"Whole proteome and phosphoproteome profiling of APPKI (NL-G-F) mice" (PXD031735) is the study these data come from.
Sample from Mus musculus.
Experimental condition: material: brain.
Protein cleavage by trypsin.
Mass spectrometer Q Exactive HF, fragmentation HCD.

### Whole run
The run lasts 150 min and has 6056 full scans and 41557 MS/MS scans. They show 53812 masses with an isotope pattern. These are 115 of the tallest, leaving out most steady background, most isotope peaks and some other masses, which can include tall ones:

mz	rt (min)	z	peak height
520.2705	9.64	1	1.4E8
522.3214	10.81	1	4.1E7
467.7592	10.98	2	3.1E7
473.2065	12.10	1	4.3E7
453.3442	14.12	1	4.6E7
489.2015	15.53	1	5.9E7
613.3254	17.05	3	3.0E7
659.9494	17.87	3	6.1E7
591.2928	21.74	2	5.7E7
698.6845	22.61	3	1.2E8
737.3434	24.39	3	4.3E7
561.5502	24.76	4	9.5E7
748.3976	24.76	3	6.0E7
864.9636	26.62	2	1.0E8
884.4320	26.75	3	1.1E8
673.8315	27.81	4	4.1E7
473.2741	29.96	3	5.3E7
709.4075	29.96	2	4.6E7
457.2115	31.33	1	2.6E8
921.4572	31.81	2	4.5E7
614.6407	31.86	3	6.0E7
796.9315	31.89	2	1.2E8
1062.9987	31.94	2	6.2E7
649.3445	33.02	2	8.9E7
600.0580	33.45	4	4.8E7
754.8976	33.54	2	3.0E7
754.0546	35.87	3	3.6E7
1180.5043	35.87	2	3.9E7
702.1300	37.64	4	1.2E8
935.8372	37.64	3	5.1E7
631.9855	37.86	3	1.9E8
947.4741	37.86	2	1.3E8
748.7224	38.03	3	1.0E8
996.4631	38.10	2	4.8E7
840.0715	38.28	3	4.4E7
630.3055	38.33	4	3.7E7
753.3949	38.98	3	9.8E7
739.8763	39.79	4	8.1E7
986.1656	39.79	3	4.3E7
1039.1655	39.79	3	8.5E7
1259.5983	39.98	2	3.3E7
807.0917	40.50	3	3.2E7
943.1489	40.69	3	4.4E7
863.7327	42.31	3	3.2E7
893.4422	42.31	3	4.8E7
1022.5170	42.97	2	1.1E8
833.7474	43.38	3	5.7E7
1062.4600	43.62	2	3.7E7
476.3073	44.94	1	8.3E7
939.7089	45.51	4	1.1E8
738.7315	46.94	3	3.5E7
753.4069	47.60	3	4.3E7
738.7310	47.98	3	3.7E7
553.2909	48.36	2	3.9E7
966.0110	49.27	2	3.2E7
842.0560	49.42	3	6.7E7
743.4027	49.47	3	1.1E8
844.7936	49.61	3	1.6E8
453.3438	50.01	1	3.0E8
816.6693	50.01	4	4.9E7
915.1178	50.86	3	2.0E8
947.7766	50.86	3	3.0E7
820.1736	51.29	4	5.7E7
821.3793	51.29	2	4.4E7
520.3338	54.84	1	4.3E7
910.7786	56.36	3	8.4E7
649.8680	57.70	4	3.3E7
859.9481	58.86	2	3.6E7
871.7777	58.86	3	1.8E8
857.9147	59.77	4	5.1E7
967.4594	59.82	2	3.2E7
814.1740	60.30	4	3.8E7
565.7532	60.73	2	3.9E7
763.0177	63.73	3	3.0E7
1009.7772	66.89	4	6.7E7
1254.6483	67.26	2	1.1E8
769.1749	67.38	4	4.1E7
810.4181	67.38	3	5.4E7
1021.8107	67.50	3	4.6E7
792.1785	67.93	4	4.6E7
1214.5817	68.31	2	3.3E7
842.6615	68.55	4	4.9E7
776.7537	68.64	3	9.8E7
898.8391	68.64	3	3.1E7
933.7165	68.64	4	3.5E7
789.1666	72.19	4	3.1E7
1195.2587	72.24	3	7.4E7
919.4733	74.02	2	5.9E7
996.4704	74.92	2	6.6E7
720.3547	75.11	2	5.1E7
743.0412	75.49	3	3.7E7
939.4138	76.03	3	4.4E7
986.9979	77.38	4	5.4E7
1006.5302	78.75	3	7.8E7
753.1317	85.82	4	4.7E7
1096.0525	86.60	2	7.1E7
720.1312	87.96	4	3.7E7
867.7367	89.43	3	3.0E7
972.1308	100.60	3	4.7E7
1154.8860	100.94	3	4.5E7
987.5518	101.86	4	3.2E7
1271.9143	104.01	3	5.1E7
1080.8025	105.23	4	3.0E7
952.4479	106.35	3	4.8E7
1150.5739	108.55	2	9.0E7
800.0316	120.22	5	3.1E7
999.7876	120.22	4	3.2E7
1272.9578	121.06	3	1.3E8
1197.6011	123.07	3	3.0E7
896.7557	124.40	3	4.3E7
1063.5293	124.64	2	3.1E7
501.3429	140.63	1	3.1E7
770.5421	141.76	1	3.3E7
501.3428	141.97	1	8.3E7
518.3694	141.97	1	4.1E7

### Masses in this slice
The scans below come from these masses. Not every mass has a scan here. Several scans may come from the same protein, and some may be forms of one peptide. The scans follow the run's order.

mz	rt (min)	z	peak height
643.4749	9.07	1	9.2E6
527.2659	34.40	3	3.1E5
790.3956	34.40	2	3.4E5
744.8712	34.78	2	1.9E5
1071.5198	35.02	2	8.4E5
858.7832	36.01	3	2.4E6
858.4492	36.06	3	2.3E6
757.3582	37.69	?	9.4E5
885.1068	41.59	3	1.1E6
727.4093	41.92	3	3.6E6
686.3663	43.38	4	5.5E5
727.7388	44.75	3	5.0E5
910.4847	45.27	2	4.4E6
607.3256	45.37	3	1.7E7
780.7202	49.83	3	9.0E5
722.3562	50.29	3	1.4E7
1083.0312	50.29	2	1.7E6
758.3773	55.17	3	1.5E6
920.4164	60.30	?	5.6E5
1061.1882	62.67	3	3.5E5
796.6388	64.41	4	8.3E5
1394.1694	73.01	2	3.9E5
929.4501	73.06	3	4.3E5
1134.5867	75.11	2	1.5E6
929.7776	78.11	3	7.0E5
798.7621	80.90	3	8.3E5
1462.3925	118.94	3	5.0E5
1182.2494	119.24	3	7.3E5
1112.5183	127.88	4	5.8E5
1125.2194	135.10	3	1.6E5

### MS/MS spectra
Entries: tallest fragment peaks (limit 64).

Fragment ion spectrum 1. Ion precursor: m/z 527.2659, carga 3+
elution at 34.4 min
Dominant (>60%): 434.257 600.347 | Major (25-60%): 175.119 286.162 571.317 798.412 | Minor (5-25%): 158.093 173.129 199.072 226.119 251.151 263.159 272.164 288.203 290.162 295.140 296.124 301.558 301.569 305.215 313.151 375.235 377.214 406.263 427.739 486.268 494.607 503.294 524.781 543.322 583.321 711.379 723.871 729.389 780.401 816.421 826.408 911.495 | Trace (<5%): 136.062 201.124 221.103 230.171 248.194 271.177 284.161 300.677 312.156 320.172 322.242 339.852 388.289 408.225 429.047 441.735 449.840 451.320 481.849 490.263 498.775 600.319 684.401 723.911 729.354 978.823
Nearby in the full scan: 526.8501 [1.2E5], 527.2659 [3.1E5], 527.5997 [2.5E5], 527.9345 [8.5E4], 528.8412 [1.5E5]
Candidates:
1. [TMTpro]-EHLS[Phospho]EPQSLR (99%)
Fragment assignments: 434.257 (b1), 600.347 (y5), 571.317 (b2), 286.162 (b2++), 798.412 (y7-H3PO4), 175.119 (y1), 377.214 (b4-H3PO4++), 543.322 (a2), 911.495 (y8-H3PO4), 406.263 (a1), 375.235 (y3), 251.151 (int(HL)), 729.389 (y6), 226.119 (int(PQ)), 486.268 (y4-NH3), 503.294 (y4), 711.379 (y6-H2O), 494.607 (prec-H3PO4+++), 288.203 (y2), 524.781 (y9-H3PO4++), 158.093 (y1-NH3), 305.215 (whole tag), 295.140 (int(PQS-H2O)), 313.151 (int(PQS)), 173.129 (int(SL-CO)), 583.321 (y5-NH3), 441.735 (b5-H3PO4++), 300.677 (y5++), 201.124 (int(SL)), 490.263 (b6-H3PO4++), 684.401 (b3), 271.177 (y2-NH3)

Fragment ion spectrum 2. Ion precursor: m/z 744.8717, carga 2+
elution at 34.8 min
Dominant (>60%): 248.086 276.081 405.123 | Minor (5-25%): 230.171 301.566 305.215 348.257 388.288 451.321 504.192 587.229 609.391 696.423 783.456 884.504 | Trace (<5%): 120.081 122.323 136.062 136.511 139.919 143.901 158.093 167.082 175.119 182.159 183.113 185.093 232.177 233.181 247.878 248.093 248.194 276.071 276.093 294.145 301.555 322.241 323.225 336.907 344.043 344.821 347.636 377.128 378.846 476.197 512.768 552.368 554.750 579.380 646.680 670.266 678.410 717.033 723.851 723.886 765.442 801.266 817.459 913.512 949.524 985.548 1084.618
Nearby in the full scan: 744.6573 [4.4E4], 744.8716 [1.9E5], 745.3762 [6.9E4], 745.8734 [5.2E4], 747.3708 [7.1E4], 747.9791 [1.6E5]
Candidates:
1. [TMTpro]-SM[Oxidation]S[Phospho]SSGTK[TMTpro] (45%)
2. [TMTpro]-S[Phospho]M[Oxidation]SSSGTK[TMTpro] (40%)
3. other (15%)
The fragments leave the site open.
Fragment assignments for the leading candidate: 451.321 (y1), 783.456 (y5), 696.423 (y4), 609.391 (y3), 305.215 (whole tag), 552.368 (y2), 678.410 (y4-H2O), 765.442 (y5-H2O)

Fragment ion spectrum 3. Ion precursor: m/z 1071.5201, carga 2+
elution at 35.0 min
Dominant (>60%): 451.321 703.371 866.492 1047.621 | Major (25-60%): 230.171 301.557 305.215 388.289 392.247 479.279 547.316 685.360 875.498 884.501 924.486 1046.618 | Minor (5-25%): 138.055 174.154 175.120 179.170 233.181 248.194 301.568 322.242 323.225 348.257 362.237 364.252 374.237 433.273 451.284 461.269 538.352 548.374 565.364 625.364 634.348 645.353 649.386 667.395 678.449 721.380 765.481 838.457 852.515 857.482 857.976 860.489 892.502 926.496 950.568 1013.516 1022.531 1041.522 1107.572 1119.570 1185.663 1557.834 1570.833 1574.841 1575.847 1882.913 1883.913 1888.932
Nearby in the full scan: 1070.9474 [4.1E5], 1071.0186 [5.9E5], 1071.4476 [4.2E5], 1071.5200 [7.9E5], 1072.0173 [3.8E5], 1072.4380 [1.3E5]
Candidates:
1. [TMTpro]-SSPS[Phospho]TGSLDSGNESK[TMTpro] at M+1 (60%)
2. [TMTpro]-SSPST[Phospho]GSLDSGNESK[TMTpro] at M+1 (20%)
3. [TMTpro]-SSPSTGSLDS[Phospho]GNESK[TMTpro] at M+1 (5%)
4. [TMTpro]-SSPSTGS[Phospho]LDSGNESK[TMTpro] at M+1 (5%)
The fragments leave the site open.
Fragment assignments for the leading candidate: 451.321 (y1), 305.215 (whole tag), 392.247 (b1), 479.279 (b2), 538.352 (y2), 451.284 (a2), 645.353 (b4-H3PO4), 364.252 (a1), 461.269 (b2-H2O), 838.457 (y5), 667.395 (y3), 649.386 (y3-H2O)

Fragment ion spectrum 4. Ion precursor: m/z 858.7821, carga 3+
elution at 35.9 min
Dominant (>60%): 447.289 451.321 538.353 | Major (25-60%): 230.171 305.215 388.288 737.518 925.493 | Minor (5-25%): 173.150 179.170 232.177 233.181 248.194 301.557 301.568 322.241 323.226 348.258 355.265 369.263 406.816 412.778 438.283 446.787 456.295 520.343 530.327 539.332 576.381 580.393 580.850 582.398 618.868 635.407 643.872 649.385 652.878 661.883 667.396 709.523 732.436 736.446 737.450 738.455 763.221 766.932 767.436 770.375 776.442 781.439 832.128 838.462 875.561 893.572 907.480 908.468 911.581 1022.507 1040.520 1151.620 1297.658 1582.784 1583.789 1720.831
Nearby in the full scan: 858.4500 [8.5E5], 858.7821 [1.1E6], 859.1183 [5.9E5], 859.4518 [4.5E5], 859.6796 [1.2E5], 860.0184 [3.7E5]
Candidates:
1. [TMTpro]-K[TMTpro]SS[Phospho]PSTGSLDSGNESK[TMTpro] at M+1 (60%)
2. [TMTpro]-K[TMTpro]SSPS[Phospho]TGSLDSGNESK[TMTpro] at M+1 (35%)
The fragments leave the site open.
Fragment assignments for the leading candidate: 447.289 (b3-H3PO4++), 538.353 (y2), 451.321 (y1), 305.215 (whole tag), 925.493 (y6), 737.518 (b1), 893.572 (b3-H3PO4), 369.263 (b1++), 838.462 (y5), 667.396 (y3), 1040.520 (y7), 649.385 (y3-H2O), 781.439 (y4), 412.778 (b2++), 1583.789 (y13 iso1), 709.523 (a1), 1297.658 (y10), 1582.784 (y13), 661.883 (b8-H3PO4++), 908.468 (y6-NH3), 539.332 (b5-H3PO4++), 907.480 (y6-H2O), 520.343 (y2-H2O), 1022.507 (y7-H2O)

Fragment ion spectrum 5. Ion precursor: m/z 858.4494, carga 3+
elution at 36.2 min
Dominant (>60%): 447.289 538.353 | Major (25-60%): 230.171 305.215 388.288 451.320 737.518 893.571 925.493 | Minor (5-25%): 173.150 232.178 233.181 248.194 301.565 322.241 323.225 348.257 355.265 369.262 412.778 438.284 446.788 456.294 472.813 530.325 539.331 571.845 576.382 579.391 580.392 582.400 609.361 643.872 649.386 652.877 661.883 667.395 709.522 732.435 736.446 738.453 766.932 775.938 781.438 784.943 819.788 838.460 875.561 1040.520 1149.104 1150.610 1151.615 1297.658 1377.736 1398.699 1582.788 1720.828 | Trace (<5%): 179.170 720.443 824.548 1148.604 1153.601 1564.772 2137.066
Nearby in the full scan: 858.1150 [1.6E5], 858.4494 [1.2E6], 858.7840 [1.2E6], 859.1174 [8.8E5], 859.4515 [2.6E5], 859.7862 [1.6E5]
Candidates:
1. [TMTpro]-K[TMTpro]SS[Phospho]PSTGSLDSGNESK[TMTpro] (95%)
Fragment assignments: 447.289 (b3-H3PO4++), 538.353 (y2), 925.493 (y6), 451.320 (y1), 737.518 (b1), 305.215 (whole tag), 893.571 (b3-H3PO4), 667.395 (y3), 838.460 (y5), 1040.520 (y7), 369.262 (b1++), 781.438 (y4), 649.386 (y3-H2O), 661.883 (b8-H3PO4++), 412.778 (b2++), 775.938 (b10-H3PO4++), 1582.788 (y13), 709.522 (a1), 1297.658 (y10), 1398.699 (y11), 539.331 (b5-H3PO4++), 1564.772 (y13-H2O), 1153.601 (y8), 824.548 (b2)

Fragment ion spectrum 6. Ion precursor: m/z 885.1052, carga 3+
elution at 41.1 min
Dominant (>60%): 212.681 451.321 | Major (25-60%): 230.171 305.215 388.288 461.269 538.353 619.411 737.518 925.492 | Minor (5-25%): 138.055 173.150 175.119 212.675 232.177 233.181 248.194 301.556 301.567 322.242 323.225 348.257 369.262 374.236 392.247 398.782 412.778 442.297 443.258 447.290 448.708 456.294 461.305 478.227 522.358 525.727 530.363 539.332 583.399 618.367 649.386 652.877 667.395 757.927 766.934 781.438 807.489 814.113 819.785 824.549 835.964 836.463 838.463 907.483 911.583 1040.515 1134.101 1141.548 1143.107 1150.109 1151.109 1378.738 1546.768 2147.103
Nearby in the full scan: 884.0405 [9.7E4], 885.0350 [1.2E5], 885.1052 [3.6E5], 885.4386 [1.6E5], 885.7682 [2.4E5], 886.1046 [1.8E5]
Relative to scan 5, this peptide measures about 79.97 Da heavier. Shared peaks include that scan's b2++, y1, y2, y3, y4, y5, y6 and y7.
Candidates:
1. [TMTpro]-K[TMTpro]SSPS[Phospho]TGS[Phospho]LDSGNESK[TMTpro] (75%)
2. [TMTpro]-K[TMTpro]SS[Phospho]PSTGS[Phospho]LDSGNESK[TMTpro] (15%)
The fragments leave the site open.
Fragment assignments for the leading candidate: 451.321 (y1), 305.215 (whole tag), 538.353 (y2), 925.492 (y6), 737.518 (b1), 456.294 (b3++), 667.395 (y3), 447.290 (b3-H2O++), 369.262 (b1++), 911.583 (b3), 838.463 (y5), 649.386 (y3-H2O), 907.483 (y6-H2O), 1040.515 (y7), 618.367 (b7-H3PO4++), 781.438 (y4), 539.332 (b5-H3PO4++), 412.778 (b2++), 824.549 (b2)

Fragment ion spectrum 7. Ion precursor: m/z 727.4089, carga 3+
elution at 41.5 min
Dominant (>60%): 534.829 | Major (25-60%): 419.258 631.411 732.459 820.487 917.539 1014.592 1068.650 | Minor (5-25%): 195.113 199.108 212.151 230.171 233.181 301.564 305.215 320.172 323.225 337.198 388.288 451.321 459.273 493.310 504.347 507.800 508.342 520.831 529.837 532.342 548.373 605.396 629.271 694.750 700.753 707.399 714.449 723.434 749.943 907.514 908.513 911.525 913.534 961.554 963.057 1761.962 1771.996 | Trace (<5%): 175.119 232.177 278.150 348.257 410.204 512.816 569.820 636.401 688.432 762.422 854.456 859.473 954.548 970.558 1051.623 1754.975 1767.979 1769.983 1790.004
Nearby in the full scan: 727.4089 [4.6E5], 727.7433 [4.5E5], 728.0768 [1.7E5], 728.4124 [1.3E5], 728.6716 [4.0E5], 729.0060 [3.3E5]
Candidates:
1. [TMTpro]-NIVTPRT[Phospho]PPPSQGK[TMTpro] (99%)
Fragment assignments: 534.829 (b7-H3PO4++), 1014.592 (y7), 917.539 (y6), 1068.650 (b7-H3PO4), 419.258 (b1), 820.487 (y5), 732.459 (b4), 631.411 (b3), 532.342 (b2), 459.273 (y6++), 508.342 (y2), 451.321 (y1), 493.310 (b6++), 305.215 (whole tag), 507.800 (y7++), 694.750 (prec-H3PO4+++), 1761.962 (y13), 723.434 (y4), 714.449 (b4-H2O), 199.108 (int(TP)), 504.347 (a2), 195.113 (int(PP)), 636.401 (y3), 410.204 (int(PPSQ))

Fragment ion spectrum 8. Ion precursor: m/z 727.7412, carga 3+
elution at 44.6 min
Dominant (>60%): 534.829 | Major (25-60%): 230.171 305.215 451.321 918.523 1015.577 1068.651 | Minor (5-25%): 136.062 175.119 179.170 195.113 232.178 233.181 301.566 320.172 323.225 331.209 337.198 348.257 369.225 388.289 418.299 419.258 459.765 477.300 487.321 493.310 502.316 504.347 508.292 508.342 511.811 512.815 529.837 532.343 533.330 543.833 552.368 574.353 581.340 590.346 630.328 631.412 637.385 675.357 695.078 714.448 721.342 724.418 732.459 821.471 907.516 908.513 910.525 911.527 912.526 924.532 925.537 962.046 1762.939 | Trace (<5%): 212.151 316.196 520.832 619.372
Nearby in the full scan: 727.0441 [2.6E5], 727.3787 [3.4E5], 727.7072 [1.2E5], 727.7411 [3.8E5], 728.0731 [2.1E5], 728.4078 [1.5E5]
Candidates:
1. [TMTpro]-NIVTPRT[Phospho]PPPSQGK[TMTpro] at M+1 (85%)
2. [TMTpro]-NIVTPRTPPPS[Phospho]Q[Deamidated]GK[TMTpro] (5%)
3. [TMTpro]-NIVTPRTPPPS[Phospho]QGK[TMTpro] at M+1 (5%)
Fragment assignments for the leading candidate: 534.829 (b7-H3PO4++), 451.321 (y1), 1068.651 (b7-H3PO4), 305.215 (whole tag), 508.342 (y2), 532.343 (b2), 419.258 (b1), 732.459 (b4), 631.412 (b3), 493.310 (b6++), 714.448 (b4-H2O), 504.347 (a2), 619.372 (y3-NH3)

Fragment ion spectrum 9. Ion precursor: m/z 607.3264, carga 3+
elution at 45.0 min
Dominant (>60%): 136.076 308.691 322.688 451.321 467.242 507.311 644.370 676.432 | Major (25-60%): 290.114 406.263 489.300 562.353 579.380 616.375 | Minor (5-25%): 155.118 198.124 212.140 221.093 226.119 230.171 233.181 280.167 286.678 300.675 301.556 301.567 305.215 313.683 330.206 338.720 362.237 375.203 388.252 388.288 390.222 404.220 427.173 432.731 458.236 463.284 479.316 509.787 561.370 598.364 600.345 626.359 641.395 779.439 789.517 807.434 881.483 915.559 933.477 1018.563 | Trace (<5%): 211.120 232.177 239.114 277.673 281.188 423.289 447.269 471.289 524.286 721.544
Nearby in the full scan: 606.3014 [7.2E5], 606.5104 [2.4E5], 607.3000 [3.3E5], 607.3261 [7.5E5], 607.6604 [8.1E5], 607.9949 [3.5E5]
Candidates:
1. [TMTpro]-TTHYGS[Phospho]LPQK[TMTpro] (99%)
Fragment assignments: 507.311 (b2), 451.321 (y1), 467.242 (b6-H3PO4++), 676.432 (y3), 322.688 (b3++), 136.076 (immonium Y), 644.370 (b3), 489.300 (b2-H2O), 406.263 (b1), 579.380 (y2), 616.375 (a3), 562.353 (y2-NH3), 338.720 (y3++), 305.215 (whole tag), 313.683 (b3-H2O++), 432.731 (b5++), 404.220 (b4++), 226.119 (int(PQ)), 626.359 (b3-H2O), 933.477 (b6-H3PO4), 330.206 (y3-NH3++), 779.439 (a4), 479.316 (a2), 561.370 (y2-H2O), 807.434 (b4), 789.517 (y4), 198.124 (int(PQ-CO)), 221.093 (int(YG)), 915.559 (y6-H3PO4), 239.114 (int(TH)), 211.120 (int(TH-CO))

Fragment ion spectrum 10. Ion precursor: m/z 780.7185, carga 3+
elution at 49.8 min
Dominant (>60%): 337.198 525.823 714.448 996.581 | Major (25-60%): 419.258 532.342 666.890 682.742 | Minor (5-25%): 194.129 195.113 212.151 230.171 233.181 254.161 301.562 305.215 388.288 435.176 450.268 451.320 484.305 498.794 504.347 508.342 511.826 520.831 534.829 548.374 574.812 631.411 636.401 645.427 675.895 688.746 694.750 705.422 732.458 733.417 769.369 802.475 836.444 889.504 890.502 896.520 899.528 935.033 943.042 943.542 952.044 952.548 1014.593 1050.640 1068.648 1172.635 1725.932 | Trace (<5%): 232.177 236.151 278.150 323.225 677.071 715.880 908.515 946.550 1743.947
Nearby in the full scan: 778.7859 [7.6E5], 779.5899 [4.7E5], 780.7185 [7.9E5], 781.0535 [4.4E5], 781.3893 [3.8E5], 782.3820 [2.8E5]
Against scan 7, this peptide measures about 159.93 Da heavier. Shared peaks include scan 7's b1, b2, b3, y1, y2 and y3.
Candidates:
1. [TMTpro]-NIVT[Phospho]PRT[Phospho]PPPS[Phospho]QGK[TMTpro] (80%)
2. other (20%)
Fragment assignments: 714.448 (b4-H3PO4), 996.581 (y7-H3PO4), 419.258 (b1), 532.342 (b2), 451.320 (y1), 705.422 (y4-H3PO4), 899.528 (y6-H3PO4), 802.475 (y5-H3PO4), 498.794 (y7-H3PO4++), 305.215 (whole tag), 508.342 (y2), 450.268 (y6-H3PO4++), 504.347 (a2), 631.411 (b3), 484.305 (b6-H3PO4++), 254.161 (int(PR)), 574.812 (b7-H3PO4++), 435.176 (int(T[Phospho]PR)), 195.113 (int(PP)), 636.401 (y3), 715.880 (y10-H3PO4++)

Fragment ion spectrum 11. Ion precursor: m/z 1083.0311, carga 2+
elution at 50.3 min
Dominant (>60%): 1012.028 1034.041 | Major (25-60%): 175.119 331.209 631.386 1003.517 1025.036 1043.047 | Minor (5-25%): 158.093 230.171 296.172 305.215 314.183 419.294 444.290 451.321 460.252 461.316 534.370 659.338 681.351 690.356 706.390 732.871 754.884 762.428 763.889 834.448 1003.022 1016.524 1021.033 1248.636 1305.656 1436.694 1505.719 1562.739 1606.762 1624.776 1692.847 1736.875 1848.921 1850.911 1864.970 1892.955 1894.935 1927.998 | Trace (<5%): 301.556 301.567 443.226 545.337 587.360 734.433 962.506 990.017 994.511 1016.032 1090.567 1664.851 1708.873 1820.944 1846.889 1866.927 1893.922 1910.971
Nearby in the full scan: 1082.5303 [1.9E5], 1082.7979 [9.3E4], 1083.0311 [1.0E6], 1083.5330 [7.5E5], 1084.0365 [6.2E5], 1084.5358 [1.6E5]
Candidates:
1. [TMTpro]-RTS[Phospho]MGGTQQQFVEGVR (99%)
Fragment assignments: 1034.041 (prec-H3PO4++), 331.209 (y3), 175.119 (y1), 631.386 (b3-H3PO4), 461.316 (b1), 1436.694 (y13), 158.093 (y1-NH3), 1505.719 (y14-H3PO4), 1305.656 (y12), 534.370 (a2), 754.884 (b11-H3PO4++), 706.390 (y6), 460.252 (y4), 305.215 (whole tag), 681.351 (b10-H3PO4++), 834.448 (y7), 1736.875 (b13-H3PO4), 1248.636 (y11), 762.428 (b4-H3PO4), 1892.955 (b15-H3PO4), 314.183 (y3-NH3), 545.337 (b2-NH3), 1090.567 (y9), 962.506 (y8), 443.226 (y4-NH3)

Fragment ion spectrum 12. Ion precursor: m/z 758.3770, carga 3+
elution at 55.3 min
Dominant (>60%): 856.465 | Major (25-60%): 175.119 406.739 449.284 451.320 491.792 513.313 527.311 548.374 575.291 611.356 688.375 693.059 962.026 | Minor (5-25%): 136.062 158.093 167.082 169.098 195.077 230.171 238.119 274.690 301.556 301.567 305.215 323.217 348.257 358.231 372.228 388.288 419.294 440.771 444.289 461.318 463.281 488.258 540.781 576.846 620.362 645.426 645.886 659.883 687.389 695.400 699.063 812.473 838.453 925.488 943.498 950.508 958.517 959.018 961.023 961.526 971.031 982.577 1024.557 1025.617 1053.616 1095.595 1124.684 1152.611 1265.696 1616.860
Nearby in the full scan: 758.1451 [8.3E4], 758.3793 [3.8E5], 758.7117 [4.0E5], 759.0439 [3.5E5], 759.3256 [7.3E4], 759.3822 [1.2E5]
Candidates:
1. [TMTpro]-RPAGGS[Phospho]LGAVS[Phospho]PALSGGQAR (99%)
Fragment assignments: 856.465 (y9), 575.291 (y6), 406.739 (b6-H3PO4++), 527.311 (b9-H3PO4++), 491.792 (b8-H3PO4++), 688.375 (y7), 175.119 (y1), 925.488 (y10-H3PO4), 488.258 (y5), 1024.557 (y11-H3PO4), 305.215 (whole tag), 463.281 (b7-H3PO4++), 1053.616 (b9-H3PO4), 1152.611 (y13-H3PO4), 169.098 (int(PA)), 372.228 (b5++), 576.846 (b10-H3PO4++), 812.473 (b6-H3PO4), 1265.696 (y14-H3PO4), 1095.595 (y12-H3PO4), 461.318 (b1), 982.577 (b8-H3PO4), 838.453 (y9-H2O), 158.093 (y1-NH3), 540.781 (b8++)

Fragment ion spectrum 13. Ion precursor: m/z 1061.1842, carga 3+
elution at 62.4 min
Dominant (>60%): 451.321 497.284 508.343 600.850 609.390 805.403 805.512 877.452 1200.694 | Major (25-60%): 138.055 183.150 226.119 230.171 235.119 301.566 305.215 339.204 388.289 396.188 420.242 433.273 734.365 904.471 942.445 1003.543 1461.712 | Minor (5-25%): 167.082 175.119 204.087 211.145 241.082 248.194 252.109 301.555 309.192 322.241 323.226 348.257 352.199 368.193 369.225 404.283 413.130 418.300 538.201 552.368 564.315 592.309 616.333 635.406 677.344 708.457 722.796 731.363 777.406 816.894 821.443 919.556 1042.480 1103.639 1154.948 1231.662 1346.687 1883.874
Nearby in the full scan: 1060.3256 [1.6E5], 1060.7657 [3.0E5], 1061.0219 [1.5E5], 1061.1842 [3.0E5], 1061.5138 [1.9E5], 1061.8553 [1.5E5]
Candidates:
1. [TMTpro]-DGSTRLS[Phospho]LDDDGNHNPPSNPVTGK[TMTpro] (80%)
2. [TMTpro]-DGS[Phospho]TRLSLDDDGNHNPPSNPVTGK[TMTpro] (10%)
3. [TMTpro]-DGST[Phospho]RLSLDDDGNHNPPSNPVTGK[TMTpro] (5%)
The fragments leave the site open.
Fragment assignments for the leading candidate: 805.512 (y5), 451.321 (y1), 609.390 (y3), 1200.694 (y9), 600.850 (y9++), 508.343 (y2), 305.215 (whole tag), 420.242 (b1), 1003.543 (b7-H3PO4), 396.188 (int(NPPS)), 1461.712 (b11-H3PO4), 942.445 (b15-H3PO4++), 1103.639 (y8), 1883.874 (b15-H3PO4), 816.894 (b13-H3PO4++), 1231.662 (b9-H3PO4), 252.109 (int(NH)), 1346.687 (b10-H3PO4), 616.333 (b9-H3PO4++), 821.443 (b5), 731.363 (b11-H3PO4++), 592.309 (int(PPSNPV)), 919.556 (y6), 708.457 (y4)

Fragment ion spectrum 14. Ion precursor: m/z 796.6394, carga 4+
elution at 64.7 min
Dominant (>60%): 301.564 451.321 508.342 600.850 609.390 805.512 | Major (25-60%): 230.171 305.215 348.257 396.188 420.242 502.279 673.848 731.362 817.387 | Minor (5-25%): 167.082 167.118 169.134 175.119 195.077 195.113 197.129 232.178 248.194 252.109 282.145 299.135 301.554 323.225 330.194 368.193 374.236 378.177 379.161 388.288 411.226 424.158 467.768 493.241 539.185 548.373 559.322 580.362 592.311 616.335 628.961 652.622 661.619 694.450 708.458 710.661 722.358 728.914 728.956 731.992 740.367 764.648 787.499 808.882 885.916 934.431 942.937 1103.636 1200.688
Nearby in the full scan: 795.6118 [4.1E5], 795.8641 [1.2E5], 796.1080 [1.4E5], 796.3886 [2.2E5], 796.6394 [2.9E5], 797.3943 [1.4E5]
Candidates:
1. [TMTpro]-DGSTRLS[Phospho]LDDDGNHNPPSNPVTGK[TMTpro] at M+2 (90%)
Fragment assignments: 609.390 (y3), 451.321 (y1), 508.342 (y2), 805.512 (y5), 600.850 (y9++), 396.188 (int(NPPS)), 305.215 (whole tag), 420.242 (b1), 731.362 (b11-H3PO4++), 673.848 (b10-H3PO4++), 502.279 (b7-H3PO4++), 616.335 (b9-H3PO4++), 299.135 (int(PSN)), 708.458 (y4), 411.226 (b5++), 787.499 (y5-H2O), 169.134 (int(PV-CO)), 252.109 (int(NH)), 424.158 (int(DGNH)), 282.145 (int(PPS)), 197.129 (int(PV)), 467.768 (b6++), 195.113 (int(PP)), 1103.636 (y8), 493.241 (int(PPSNP)), 1200.688 (y9), 592.311 (int(PPSNPV)), 167.118 (int(PP-CO))

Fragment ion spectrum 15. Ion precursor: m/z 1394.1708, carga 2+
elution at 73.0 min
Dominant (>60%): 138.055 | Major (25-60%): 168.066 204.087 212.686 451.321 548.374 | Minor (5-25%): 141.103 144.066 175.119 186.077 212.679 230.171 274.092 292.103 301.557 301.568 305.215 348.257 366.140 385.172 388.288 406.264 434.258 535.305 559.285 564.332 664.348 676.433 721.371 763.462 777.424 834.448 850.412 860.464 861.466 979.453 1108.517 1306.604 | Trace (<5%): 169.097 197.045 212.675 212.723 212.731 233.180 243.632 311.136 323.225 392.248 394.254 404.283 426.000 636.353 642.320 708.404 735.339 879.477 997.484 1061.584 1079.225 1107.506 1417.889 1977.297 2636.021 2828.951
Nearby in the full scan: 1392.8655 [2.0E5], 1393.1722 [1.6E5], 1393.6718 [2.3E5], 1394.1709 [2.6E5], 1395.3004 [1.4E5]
Candidates:
1. [+304.2071]-ETEGEEQAQYLQVTS[+79.9663]C[+58.0055]PK[+304.2071] at M+1 (55%)
2. [+304.2071]-ETEGEEQAQYLQVT[+79.9663]SC[+58.0055]PK[+304.2071] at M+1 (35%)
3. other (10%)
The fragments leave the site open.
Fragment assignments for the leading candidate: 548.374 (y2), 451.321 (y1), 434.258 (b1), 850.412 (b5), 305.215 (whole tag), 979.453 (b6), 664.348 (b3), 406.264 (a1), 721.371 (b4), 1306.604 (b9), 1108.517 (b7 iso1), 535.305 (b2), 1107.506 (b7), 636.353 (a3)

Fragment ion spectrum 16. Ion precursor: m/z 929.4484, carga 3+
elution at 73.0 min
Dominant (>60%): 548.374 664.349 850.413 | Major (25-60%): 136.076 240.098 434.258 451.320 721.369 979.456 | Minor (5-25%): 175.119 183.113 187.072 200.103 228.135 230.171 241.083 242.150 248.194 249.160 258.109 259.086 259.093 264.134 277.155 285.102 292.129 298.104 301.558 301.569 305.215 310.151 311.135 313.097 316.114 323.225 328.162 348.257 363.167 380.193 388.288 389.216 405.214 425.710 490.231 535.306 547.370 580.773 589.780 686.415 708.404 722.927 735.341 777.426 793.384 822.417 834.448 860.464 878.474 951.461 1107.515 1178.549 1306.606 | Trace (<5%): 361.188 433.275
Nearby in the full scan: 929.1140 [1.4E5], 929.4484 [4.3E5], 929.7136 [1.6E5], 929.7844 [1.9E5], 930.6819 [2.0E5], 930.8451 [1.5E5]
Candidates:
1. [+304.2071]-ETEGEEQAQYLQVTS[+79.9663]C[+58.0055]PK[+304.2071] (50%)
2. [+304.2071]-ETEGEEQAQYLQVT[+79.9663]SC[+58.0055]PK[+304.2071] (40%)
The fragments leave the site open.
Fragment assignments for the leading candidate: 548.374 (y2), 850.413 (b5), 664.349 (b3), 451.320 (y1), 434.258 (b1), 979.456 (b6), 721.369 (b4), 240.098 (int(EQ-H2O)), 136.076 (immonium Y), 305.215 (whole tag), 187.072 (int(EG)), 200.103 (int(QA)), 1107.515 (b7), 242.150 (int(LQ)), 535.306 (b2), 1178.549 (b8), 258.109 (int(EQ)), 405.214 (int(QYL)), 249.160 (int(YL-CO)), 241.083 (int(EE-H2O)), 1306.606 (b9), 822.417 (a5), 316.114 (int(EGE)), 328.162 (int(QAQ)), 277.155 (int(YL)), 363.167 (int(AQY)), 264.134 (int(QY-CO)), 228.135 (int(QV)), 292.129 (int(QY)), 951.461 (a6), 298.104 (int(EGE-H2O)), 259.093 (int(EE))

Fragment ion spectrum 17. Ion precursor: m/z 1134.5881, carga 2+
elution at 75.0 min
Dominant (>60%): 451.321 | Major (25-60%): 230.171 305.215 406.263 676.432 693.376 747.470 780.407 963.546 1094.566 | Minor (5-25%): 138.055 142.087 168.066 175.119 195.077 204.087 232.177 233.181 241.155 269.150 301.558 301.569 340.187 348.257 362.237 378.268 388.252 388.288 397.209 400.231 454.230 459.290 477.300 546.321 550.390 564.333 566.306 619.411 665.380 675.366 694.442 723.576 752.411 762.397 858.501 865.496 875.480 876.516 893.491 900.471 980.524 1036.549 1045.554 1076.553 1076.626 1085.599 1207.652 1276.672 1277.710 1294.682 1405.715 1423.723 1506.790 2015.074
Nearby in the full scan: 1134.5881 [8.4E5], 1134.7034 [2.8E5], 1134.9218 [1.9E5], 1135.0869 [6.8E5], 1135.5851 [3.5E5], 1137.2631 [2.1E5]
Candidates:
1. [TMTpro]-TASESISNLSEAGS[Phospho]VK[TMTpro] (99%)
Fragment assignments: 451.321 (y1), 780.407 (b5), 406.263 (b1), 693.376 (b4), 676.432 (y4-H3PO4), 305.215 (whole tag), 747.470 (y5-H3PO4), 1094.566 (b8), 963.546 (y7-H3PO4), 550.390 (y2), 875.480 (b6-H2O), 477.300 (b2), 564.333 (b3), 619.411 (y3-H3PO4), 762.397 (b5-H2O), 893.491 (b6), 1207.652 (b9), 980.524 (b7), 1277.710 (y10-H3PO4), 1085.599 (prec-H3PO4++), 865.496 (a6), 1076.626 (y8-H3PO4), 665.380 (a4), 876.516 (y6-H3PO4), 1423.723 (b11), 752.411 (a5), 1076.553 (b8-H2O), 378.268 (a1), 1405.715 (b11-H2O), 1276.672 (b10-H2O), 1294.682 (b10), 675.366 (b4-H2O), 459.290 (b2-H2O), 546.321 (b3-H2O)

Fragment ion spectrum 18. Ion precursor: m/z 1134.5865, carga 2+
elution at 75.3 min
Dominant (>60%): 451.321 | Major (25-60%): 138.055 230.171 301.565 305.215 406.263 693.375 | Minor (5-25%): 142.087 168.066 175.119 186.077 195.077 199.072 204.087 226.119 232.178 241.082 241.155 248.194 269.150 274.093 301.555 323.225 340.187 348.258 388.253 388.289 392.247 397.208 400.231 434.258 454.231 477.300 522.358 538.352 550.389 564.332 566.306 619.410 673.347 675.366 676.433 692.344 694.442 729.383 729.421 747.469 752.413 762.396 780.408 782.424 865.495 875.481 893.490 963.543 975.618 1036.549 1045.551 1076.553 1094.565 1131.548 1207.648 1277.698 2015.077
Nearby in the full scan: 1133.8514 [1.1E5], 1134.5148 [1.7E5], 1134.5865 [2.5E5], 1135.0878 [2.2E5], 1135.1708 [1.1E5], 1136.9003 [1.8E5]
Same precursor as scan 17 and at about the same time. The peaks in common include scan 17's b3, b4, b5, b6, b8, b9, y1 and y2.
Candidates:
1. [TMTpro]-TASESISNLSEAGS[Phospho]VK[TMTpro] (98%)
Fragment assignments: 451.321 (y1), 305.215 (whole tag), 693.375 (b4), 406.263 (b1), 780.408 (b5), 676.433 (y4-H3PO4), 747.469 (y5-H3PO4), 477.300 (b2), 963.543 (y7-H3PO4), 893.490 (b6), 564.332 (b3), 550.389 (y2), 1094.565 (b8), 1277.698 (y10-H3PO4), 1207.648 (b9), 762.396 (b5-H2O), 619.410 (y3-H3PO4), 752.413 (a5), 875.481 (b6-H2O), 675.366 (b4-H2O), 865.495 (a6), 1076.553 (b8-H2O)

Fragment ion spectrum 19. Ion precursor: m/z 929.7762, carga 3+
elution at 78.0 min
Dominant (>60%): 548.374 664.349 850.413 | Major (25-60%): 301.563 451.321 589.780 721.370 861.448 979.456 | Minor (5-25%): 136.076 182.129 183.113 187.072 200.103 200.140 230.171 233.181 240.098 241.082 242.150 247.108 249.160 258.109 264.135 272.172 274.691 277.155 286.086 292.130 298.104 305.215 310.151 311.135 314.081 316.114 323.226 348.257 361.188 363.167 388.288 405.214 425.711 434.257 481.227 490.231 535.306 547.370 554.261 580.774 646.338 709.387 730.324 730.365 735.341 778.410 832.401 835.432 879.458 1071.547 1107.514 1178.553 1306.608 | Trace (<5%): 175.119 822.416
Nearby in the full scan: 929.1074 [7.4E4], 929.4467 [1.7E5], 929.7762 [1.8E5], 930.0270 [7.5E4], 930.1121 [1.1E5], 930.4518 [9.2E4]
Candidates:
1. [+304.2071]-ETEGEEQAQYLQVTS[+79.9663]C[+58.0055]PK[+304.2071] at M+1 (85%)
2. [+304.2071]-ETEGEEQAQYLQVT[+79.9663]SC[+58.0055]PK[+304.2071] at M+1 (5%)
The fragments leave the site open.
Fragment assignments for the leading candidate: 548.374 (y2), 850.413 (b5), 664.349 (b3), 451.321 (y1), 979.456 (b6), 721.370 (b4), 434.257 (b1), 240.098 (int(EQ-H2O)), 1107.514 (b7), 305.215 (whole tag), 136.076 (immonium Y), 879.458 (y5-H3PO4), 187.072 (int(EG)), 778.410 (y4-H3PO4), 258.109 (int(EQ)), 1178.553 (b8), 200.103 (int(QA)), 249.160 (int(YL-CO)), 242.150 (int(LQ)), 535.306 (b2), 709.387 (y3), 274.691 (y2++), 1306.608 (b9), 298.104 (int(EGE-H2O)), 316.114 (int(EGE)), 363.167 (int(AQY)), 405.214 (int(QYL)), 277.155 (int(YL)), 832.401 (b5-H2O), 292.130 (int(QY)), 646.338 (b3-H2O), 264.135 (int(QY-CO)), 822.416 (a5)

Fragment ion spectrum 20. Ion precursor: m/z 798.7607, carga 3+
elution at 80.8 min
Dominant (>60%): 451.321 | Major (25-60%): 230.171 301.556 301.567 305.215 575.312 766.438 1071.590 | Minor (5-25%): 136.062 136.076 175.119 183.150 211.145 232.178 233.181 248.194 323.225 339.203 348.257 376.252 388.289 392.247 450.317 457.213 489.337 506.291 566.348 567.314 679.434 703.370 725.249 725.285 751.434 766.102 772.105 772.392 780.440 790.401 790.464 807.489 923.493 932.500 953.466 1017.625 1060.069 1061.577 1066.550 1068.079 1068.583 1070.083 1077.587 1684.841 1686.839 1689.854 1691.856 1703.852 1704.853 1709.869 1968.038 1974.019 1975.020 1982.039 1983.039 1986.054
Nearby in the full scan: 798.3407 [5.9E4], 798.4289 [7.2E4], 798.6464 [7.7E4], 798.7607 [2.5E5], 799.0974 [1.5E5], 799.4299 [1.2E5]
Candidates:
1. [TMTpro]-SNS[Phospho]QSYIGRPIQLDK[TMTpro] (75%)
2. [TMTpro]-SNSQS[Phospho]YIGRPIQLDK[TMTpro] (20%)
The fragments leave the site open.
Fragment assignments for the leading candidate: 451.321 (y1), 305.215 (whole tag), 575.312 (b3-H3PO4), 392.247 (b1), 506.291 (b2), 679.434 (y3), 566.348 (y2), 923.493 (b14-H3PO4++), 136.076 (immonium Y), 807.489 (y4), 1017.625 (y6), 339.203 (int(PIQ)), 703.370 (b4-H3PO4), 790.401 (b5-H3PO4), 1066.550 (b7-H3PO4), 953.466 (b6-H3PO4), 766.102 (prec-H3PO4+++), 567.314 (int(PIQLD)), 790.464 (y4-NH3)

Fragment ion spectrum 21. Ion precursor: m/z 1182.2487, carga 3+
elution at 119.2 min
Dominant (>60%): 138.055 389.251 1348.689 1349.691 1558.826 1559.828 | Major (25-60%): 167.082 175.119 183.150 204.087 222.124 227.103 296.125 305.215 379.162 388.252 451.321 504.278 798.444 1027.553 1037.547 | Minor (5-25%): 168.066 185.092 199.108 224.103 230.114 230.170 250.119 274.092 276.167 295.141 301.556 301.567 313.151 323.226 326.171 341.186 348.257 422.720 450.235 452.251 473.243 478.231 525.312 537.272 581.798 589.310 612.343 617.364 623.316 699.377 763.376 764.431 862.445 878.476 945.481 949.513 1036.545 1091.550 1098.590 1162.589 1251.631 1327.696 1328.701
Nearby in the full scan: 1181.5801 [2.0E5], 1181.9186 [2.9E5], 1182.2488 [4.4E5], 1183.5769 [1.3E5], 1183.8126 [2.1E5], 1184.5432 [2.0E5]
Candidates:
1. [TMTpro]-M[Oxidation]HSSVTQAT[Phospho]QTSPEVPLPSQSANFLDITR at M+2 (50%)
2. [TMTpro]-M[Oxidation]HSSVTQATQTS[Phospho]PEVPLPSQSANFLDITR at M+2 (30%)
3. [TMTpro]-M[Oxidation]HSSVTQATQT[Phospho]SPEVPLPSQSANFLDITR at M+2 (10%)
The fragments leave the site open.
Fragment assignments for the leading candidate: 1559.828 (y14 iso1), 389.251 (y3), 1349.691 (y12 iso1), 1558.826 (y14), 1348.689 (y12), 175.119 (y1), 504.278 (y4), 798.444 (b5-CH4SO), 305.215 (whole tag), 1037.547 (y9 iso1), 1027.553 (b7-CH4SO), 1036.545 (y9), 1098.590 (b8-CH4SO), 617.364 (y5), 862.445 (b5), 276.167 (y2), 589.310 (b2), 326.171 (int(PEV)), 764.431 (y6), 878.476 (y7), 313.151 (int(PSQ)), 763.376 (b4), 949.513 (y8), 525.312 (b2-CH4SO), 699.377 (b4-CH4SO), 623.316 (b9-H3PO4++), 1162.589 (b8), 537.272 (b7-H2O++), 1091.550 (b7), 612.343 (b3-CH4SO), 1251.631 (y11), 473.243 (b6-H2O++), 581.798 (b8++), 945.481 (b6-H2O), 295.141 (int(PSQ-H2O)), 452.251 (b1), 422.720 (b5-H2O++)

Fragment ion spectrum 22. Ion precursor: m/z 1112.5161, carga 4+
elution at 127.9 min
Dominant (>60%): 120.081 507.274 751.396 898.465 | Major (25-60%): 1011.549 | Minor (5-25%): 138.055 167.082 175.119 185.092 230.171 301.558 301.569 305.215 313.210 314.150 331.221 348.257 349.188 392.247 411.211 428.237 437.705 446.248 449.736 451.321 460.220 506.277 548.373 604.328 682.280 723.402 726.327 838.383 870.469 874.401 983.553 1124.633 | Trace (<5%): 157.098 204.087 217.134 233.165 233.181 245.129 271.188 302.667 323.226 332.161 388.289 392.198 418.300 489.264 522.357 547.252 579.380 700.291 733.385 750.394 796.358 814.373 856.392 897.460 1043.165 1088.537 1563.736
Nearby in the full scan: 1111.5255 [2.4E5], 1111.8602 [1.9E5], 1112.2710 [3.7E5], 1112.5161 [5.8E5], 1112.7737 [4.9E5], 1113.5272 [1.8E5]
Candidates: no confident match

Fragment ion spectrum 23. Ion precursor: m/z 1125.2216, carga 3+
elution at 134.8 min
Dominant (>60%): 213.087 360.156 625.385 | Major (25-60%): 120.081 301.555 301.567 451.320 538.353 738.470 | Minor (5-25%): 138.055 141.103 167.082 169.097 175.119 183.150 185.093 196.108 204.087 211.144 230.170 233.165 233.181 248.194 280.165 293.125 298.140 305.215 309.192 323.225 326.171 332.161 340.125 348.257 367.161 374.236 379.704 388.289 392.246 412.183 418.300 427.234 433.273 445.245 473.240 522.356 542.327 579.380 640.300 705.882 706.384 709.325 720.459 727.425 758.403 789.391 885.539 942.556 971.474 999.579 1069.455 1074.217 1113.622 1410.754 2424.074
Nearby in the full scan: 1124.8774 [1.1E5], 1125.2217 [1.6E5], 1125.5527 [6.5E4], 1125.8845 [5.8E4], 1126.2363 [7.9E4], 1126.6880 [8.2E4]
Candidates:
1. [TMTpro]-S[Phospho]PASESGS[Phospho]PLLPDFLPAENGGFLSSK[TMTpro] at M+1 (65%)
2. [TMTpro]-S[Phospho]PASES[Phospho]GSPLLPDFLPAENGGFLSSK[TMTpro] at M+1 (15%)
3. [TMTpro]-SPAS[Phospho]ESGS[Phospho]PLLPDFLPAENGGFLSSK[TMTpro] at M+1 (5%)
4. other (15%)
The fragments leave the site open.
Fragment assignments for the leading candidate: 360.156 (int(PDF)), 625.385 (y3), 451.320 (y1), 538.353 (y2), 120.081 (immonium F), 738.470 (y4), 298.140 (int(PAE)), 305.215 (whole tag), 1069.455 (b8-H3PO4), 999.579 (y7), 1113.622 (y8), 1410.754 (y11), 706.384 (y11++ iso1), 542.327 (b3-H3PO4), 705.882 (y11++), 412.183 (int(PAEN)), 709.325 (b4-H2O), 942.556 (y6), 758.403 (b5-H3PO4), 640.300 (b3), 326.171 (int(LPD)), 473.240 (int(LPDF)), 720.459 (y4-H2O), 885.539 (y5)

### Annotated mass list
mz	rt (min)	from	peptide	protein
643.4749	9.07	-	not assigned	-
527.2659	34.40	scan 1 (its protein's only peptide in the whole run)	[TMTpro]-EHLS[Phospho]EPQSLR	Arfgef3 (rests on one peptide)
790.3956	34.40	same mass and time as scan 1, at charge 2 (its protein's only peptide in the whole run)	[TMTpro]-EHLS[Phospho]EPQSLR	Arfgef3 (rests on one peptide)
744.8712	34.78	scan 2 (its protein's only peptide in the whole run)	[TMTpro]-SM[Oxidation]S[Phospho]SSGTK[TMTpro] (site uncertain)	Eif2ak3 (rests on one peptide)
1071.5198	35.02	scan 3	[TMTpro]-SSPS[Phospho]TGSLDSGNESK[TMTpro] at M+1 (site uncertain)	Acap2
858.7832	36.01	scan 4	[TMTpro]-K[TMTpro]SS[Phospho]PSTGSLDSGNESK[TMTpro] at M+1 (site uncertain)	Acap2
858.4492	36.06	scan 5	[TMTpro]-K[TMTpro]SS[Phospho]PSTGSLDSGNESK[TMTpro]	Acap2
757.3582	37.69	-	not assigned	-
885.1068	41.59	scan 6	[TMTpro]-K[TMTpro]SSPS[Phospho]TGS[Phospho]LDSGNESK[TMTpro] (site uncertain)	Acap2
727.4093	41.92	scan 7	[TMTpro]-NIVTPRT[Phospho]PPPSQGK[TMTpro]	Mbp
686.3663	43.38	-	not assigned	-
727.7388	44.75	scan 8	[TMTpro]-NIVTPRT[Phospho]PPPSQGK[TMTpro] at M+1 (modification uncertain)	Mbp
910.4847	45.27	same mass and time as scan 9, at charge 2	[TMTpro]-TTHYGS[Phospho]LPQK[TMTpro]	Mbp
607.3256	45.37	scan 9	[TMTpro]-TTHYGS[Phospho]LPQK[TMTpro]	Mbp
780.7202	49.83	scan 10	[TMTpro]-NIVT[Phospho]PRT[Phospho]PPPS[Phospho]QGK[TMTpro] (uncertain)	Mbp, if the peptide is right
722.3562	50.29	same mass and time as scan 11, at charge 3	[TMTpro]-RTS[Phospho]MGGTQQQFVEGVR	Ctnnb1
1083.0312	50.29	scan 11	[TMTpro]-RTS[Phospho]MGGTQQQFVEGVR	Ctnnb1
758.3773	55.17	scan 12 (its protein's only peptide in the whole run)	[TMTpro]-RPAGGS[Phospho]LGAVS[Phospho]PALSGGQAR	Rab12 (rests on one peptide)
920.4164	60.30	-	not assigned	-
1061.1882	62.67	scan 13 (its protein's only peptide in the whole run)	[TMTpro]-DGSTRLS[Phospho]LDDDGNHNPPSNPVTGK[TMTpro] (site uncertain)	Bltp3b (rests on one peptide)
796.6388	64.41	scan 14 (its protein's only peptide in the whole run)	[TMTpro]-DGSTRLS[Phospho]LDDDGNHNPPSNPVTGK[TMTpro] at M+2	Bltp3b (rests on one peptide)
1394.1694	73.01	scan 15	[+304.2071]-ETEGEEQAQYLQVTS[+79.9663]C[+58.0055]PK[+304.2071] at M+1 (site uncertain)	Kcna2
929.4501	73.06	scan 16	[+304.2071]-ETEGEEQAQYLQVTS[+79.9663]C[+58.0055]PK[+304.2071] (site uncertain)	Kcna2
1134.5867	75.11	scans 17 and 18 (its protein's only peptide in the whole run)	[TMTpro]-TASESISNLSEAGS[Phospho]VK[TMTpro]	Clip1 (rests on one peptide)
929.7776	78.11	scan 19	[+304.2071]-ETEGEEQAQYLQVTS[+79.9663]C[+58.0055]PK[+304.2071] at M+1 (site uncertain)	Kcna2
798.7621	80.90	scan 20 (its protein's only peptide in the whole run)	[TMTpro]-SNS[Phospho]QSYIGRPIQLDK[TMTpro] (site uncertain)	Prkd1 (rests on one peptide)
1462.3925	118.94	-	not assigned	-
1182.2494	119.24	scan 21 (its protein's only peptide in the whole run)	[TMTpro]-M[Oxidation]HSSVTQAT[Phospho]QTSPEVPLPSQSANFLDITR at M+2 (site uncertain)	Bltp3b (rests on one peptide)
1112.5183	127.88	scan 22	not assigned	-
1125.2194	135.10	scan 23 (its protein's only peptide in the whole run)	[TMTpro]-S[Phospho]PASESGS[Phospho]PLLPDFLPAENGGFLSSK[TMTpro] at M+1 (site uncertain)	Bltp3b (rests on one peptide)

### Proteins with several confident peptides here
- Scans 3, 4, 5 and 6: 2 peptides of Arf-GAP with coiled-coil, ANK repeat and PH domain-containing protein 2 (Acap2, Q6ZQK5). These scans cover residues 377-392 of its 770 residues.
- Scans 7, 8 and 9: 2 peptides of Myelin basic protein (Mbp, P04370). These scans cover residues 196-205 and 223-236 of its 250 residues. Scan 10 may belong here too.
- Scans 13, 14, 21 and 23: 3 peptides of Bridge-like lipid transfer protein family member 3B (Bltp3b, A2RSJ4). These scans cover residues 883-908, 1014-1037 and 1389-1417 of its 1457 residues.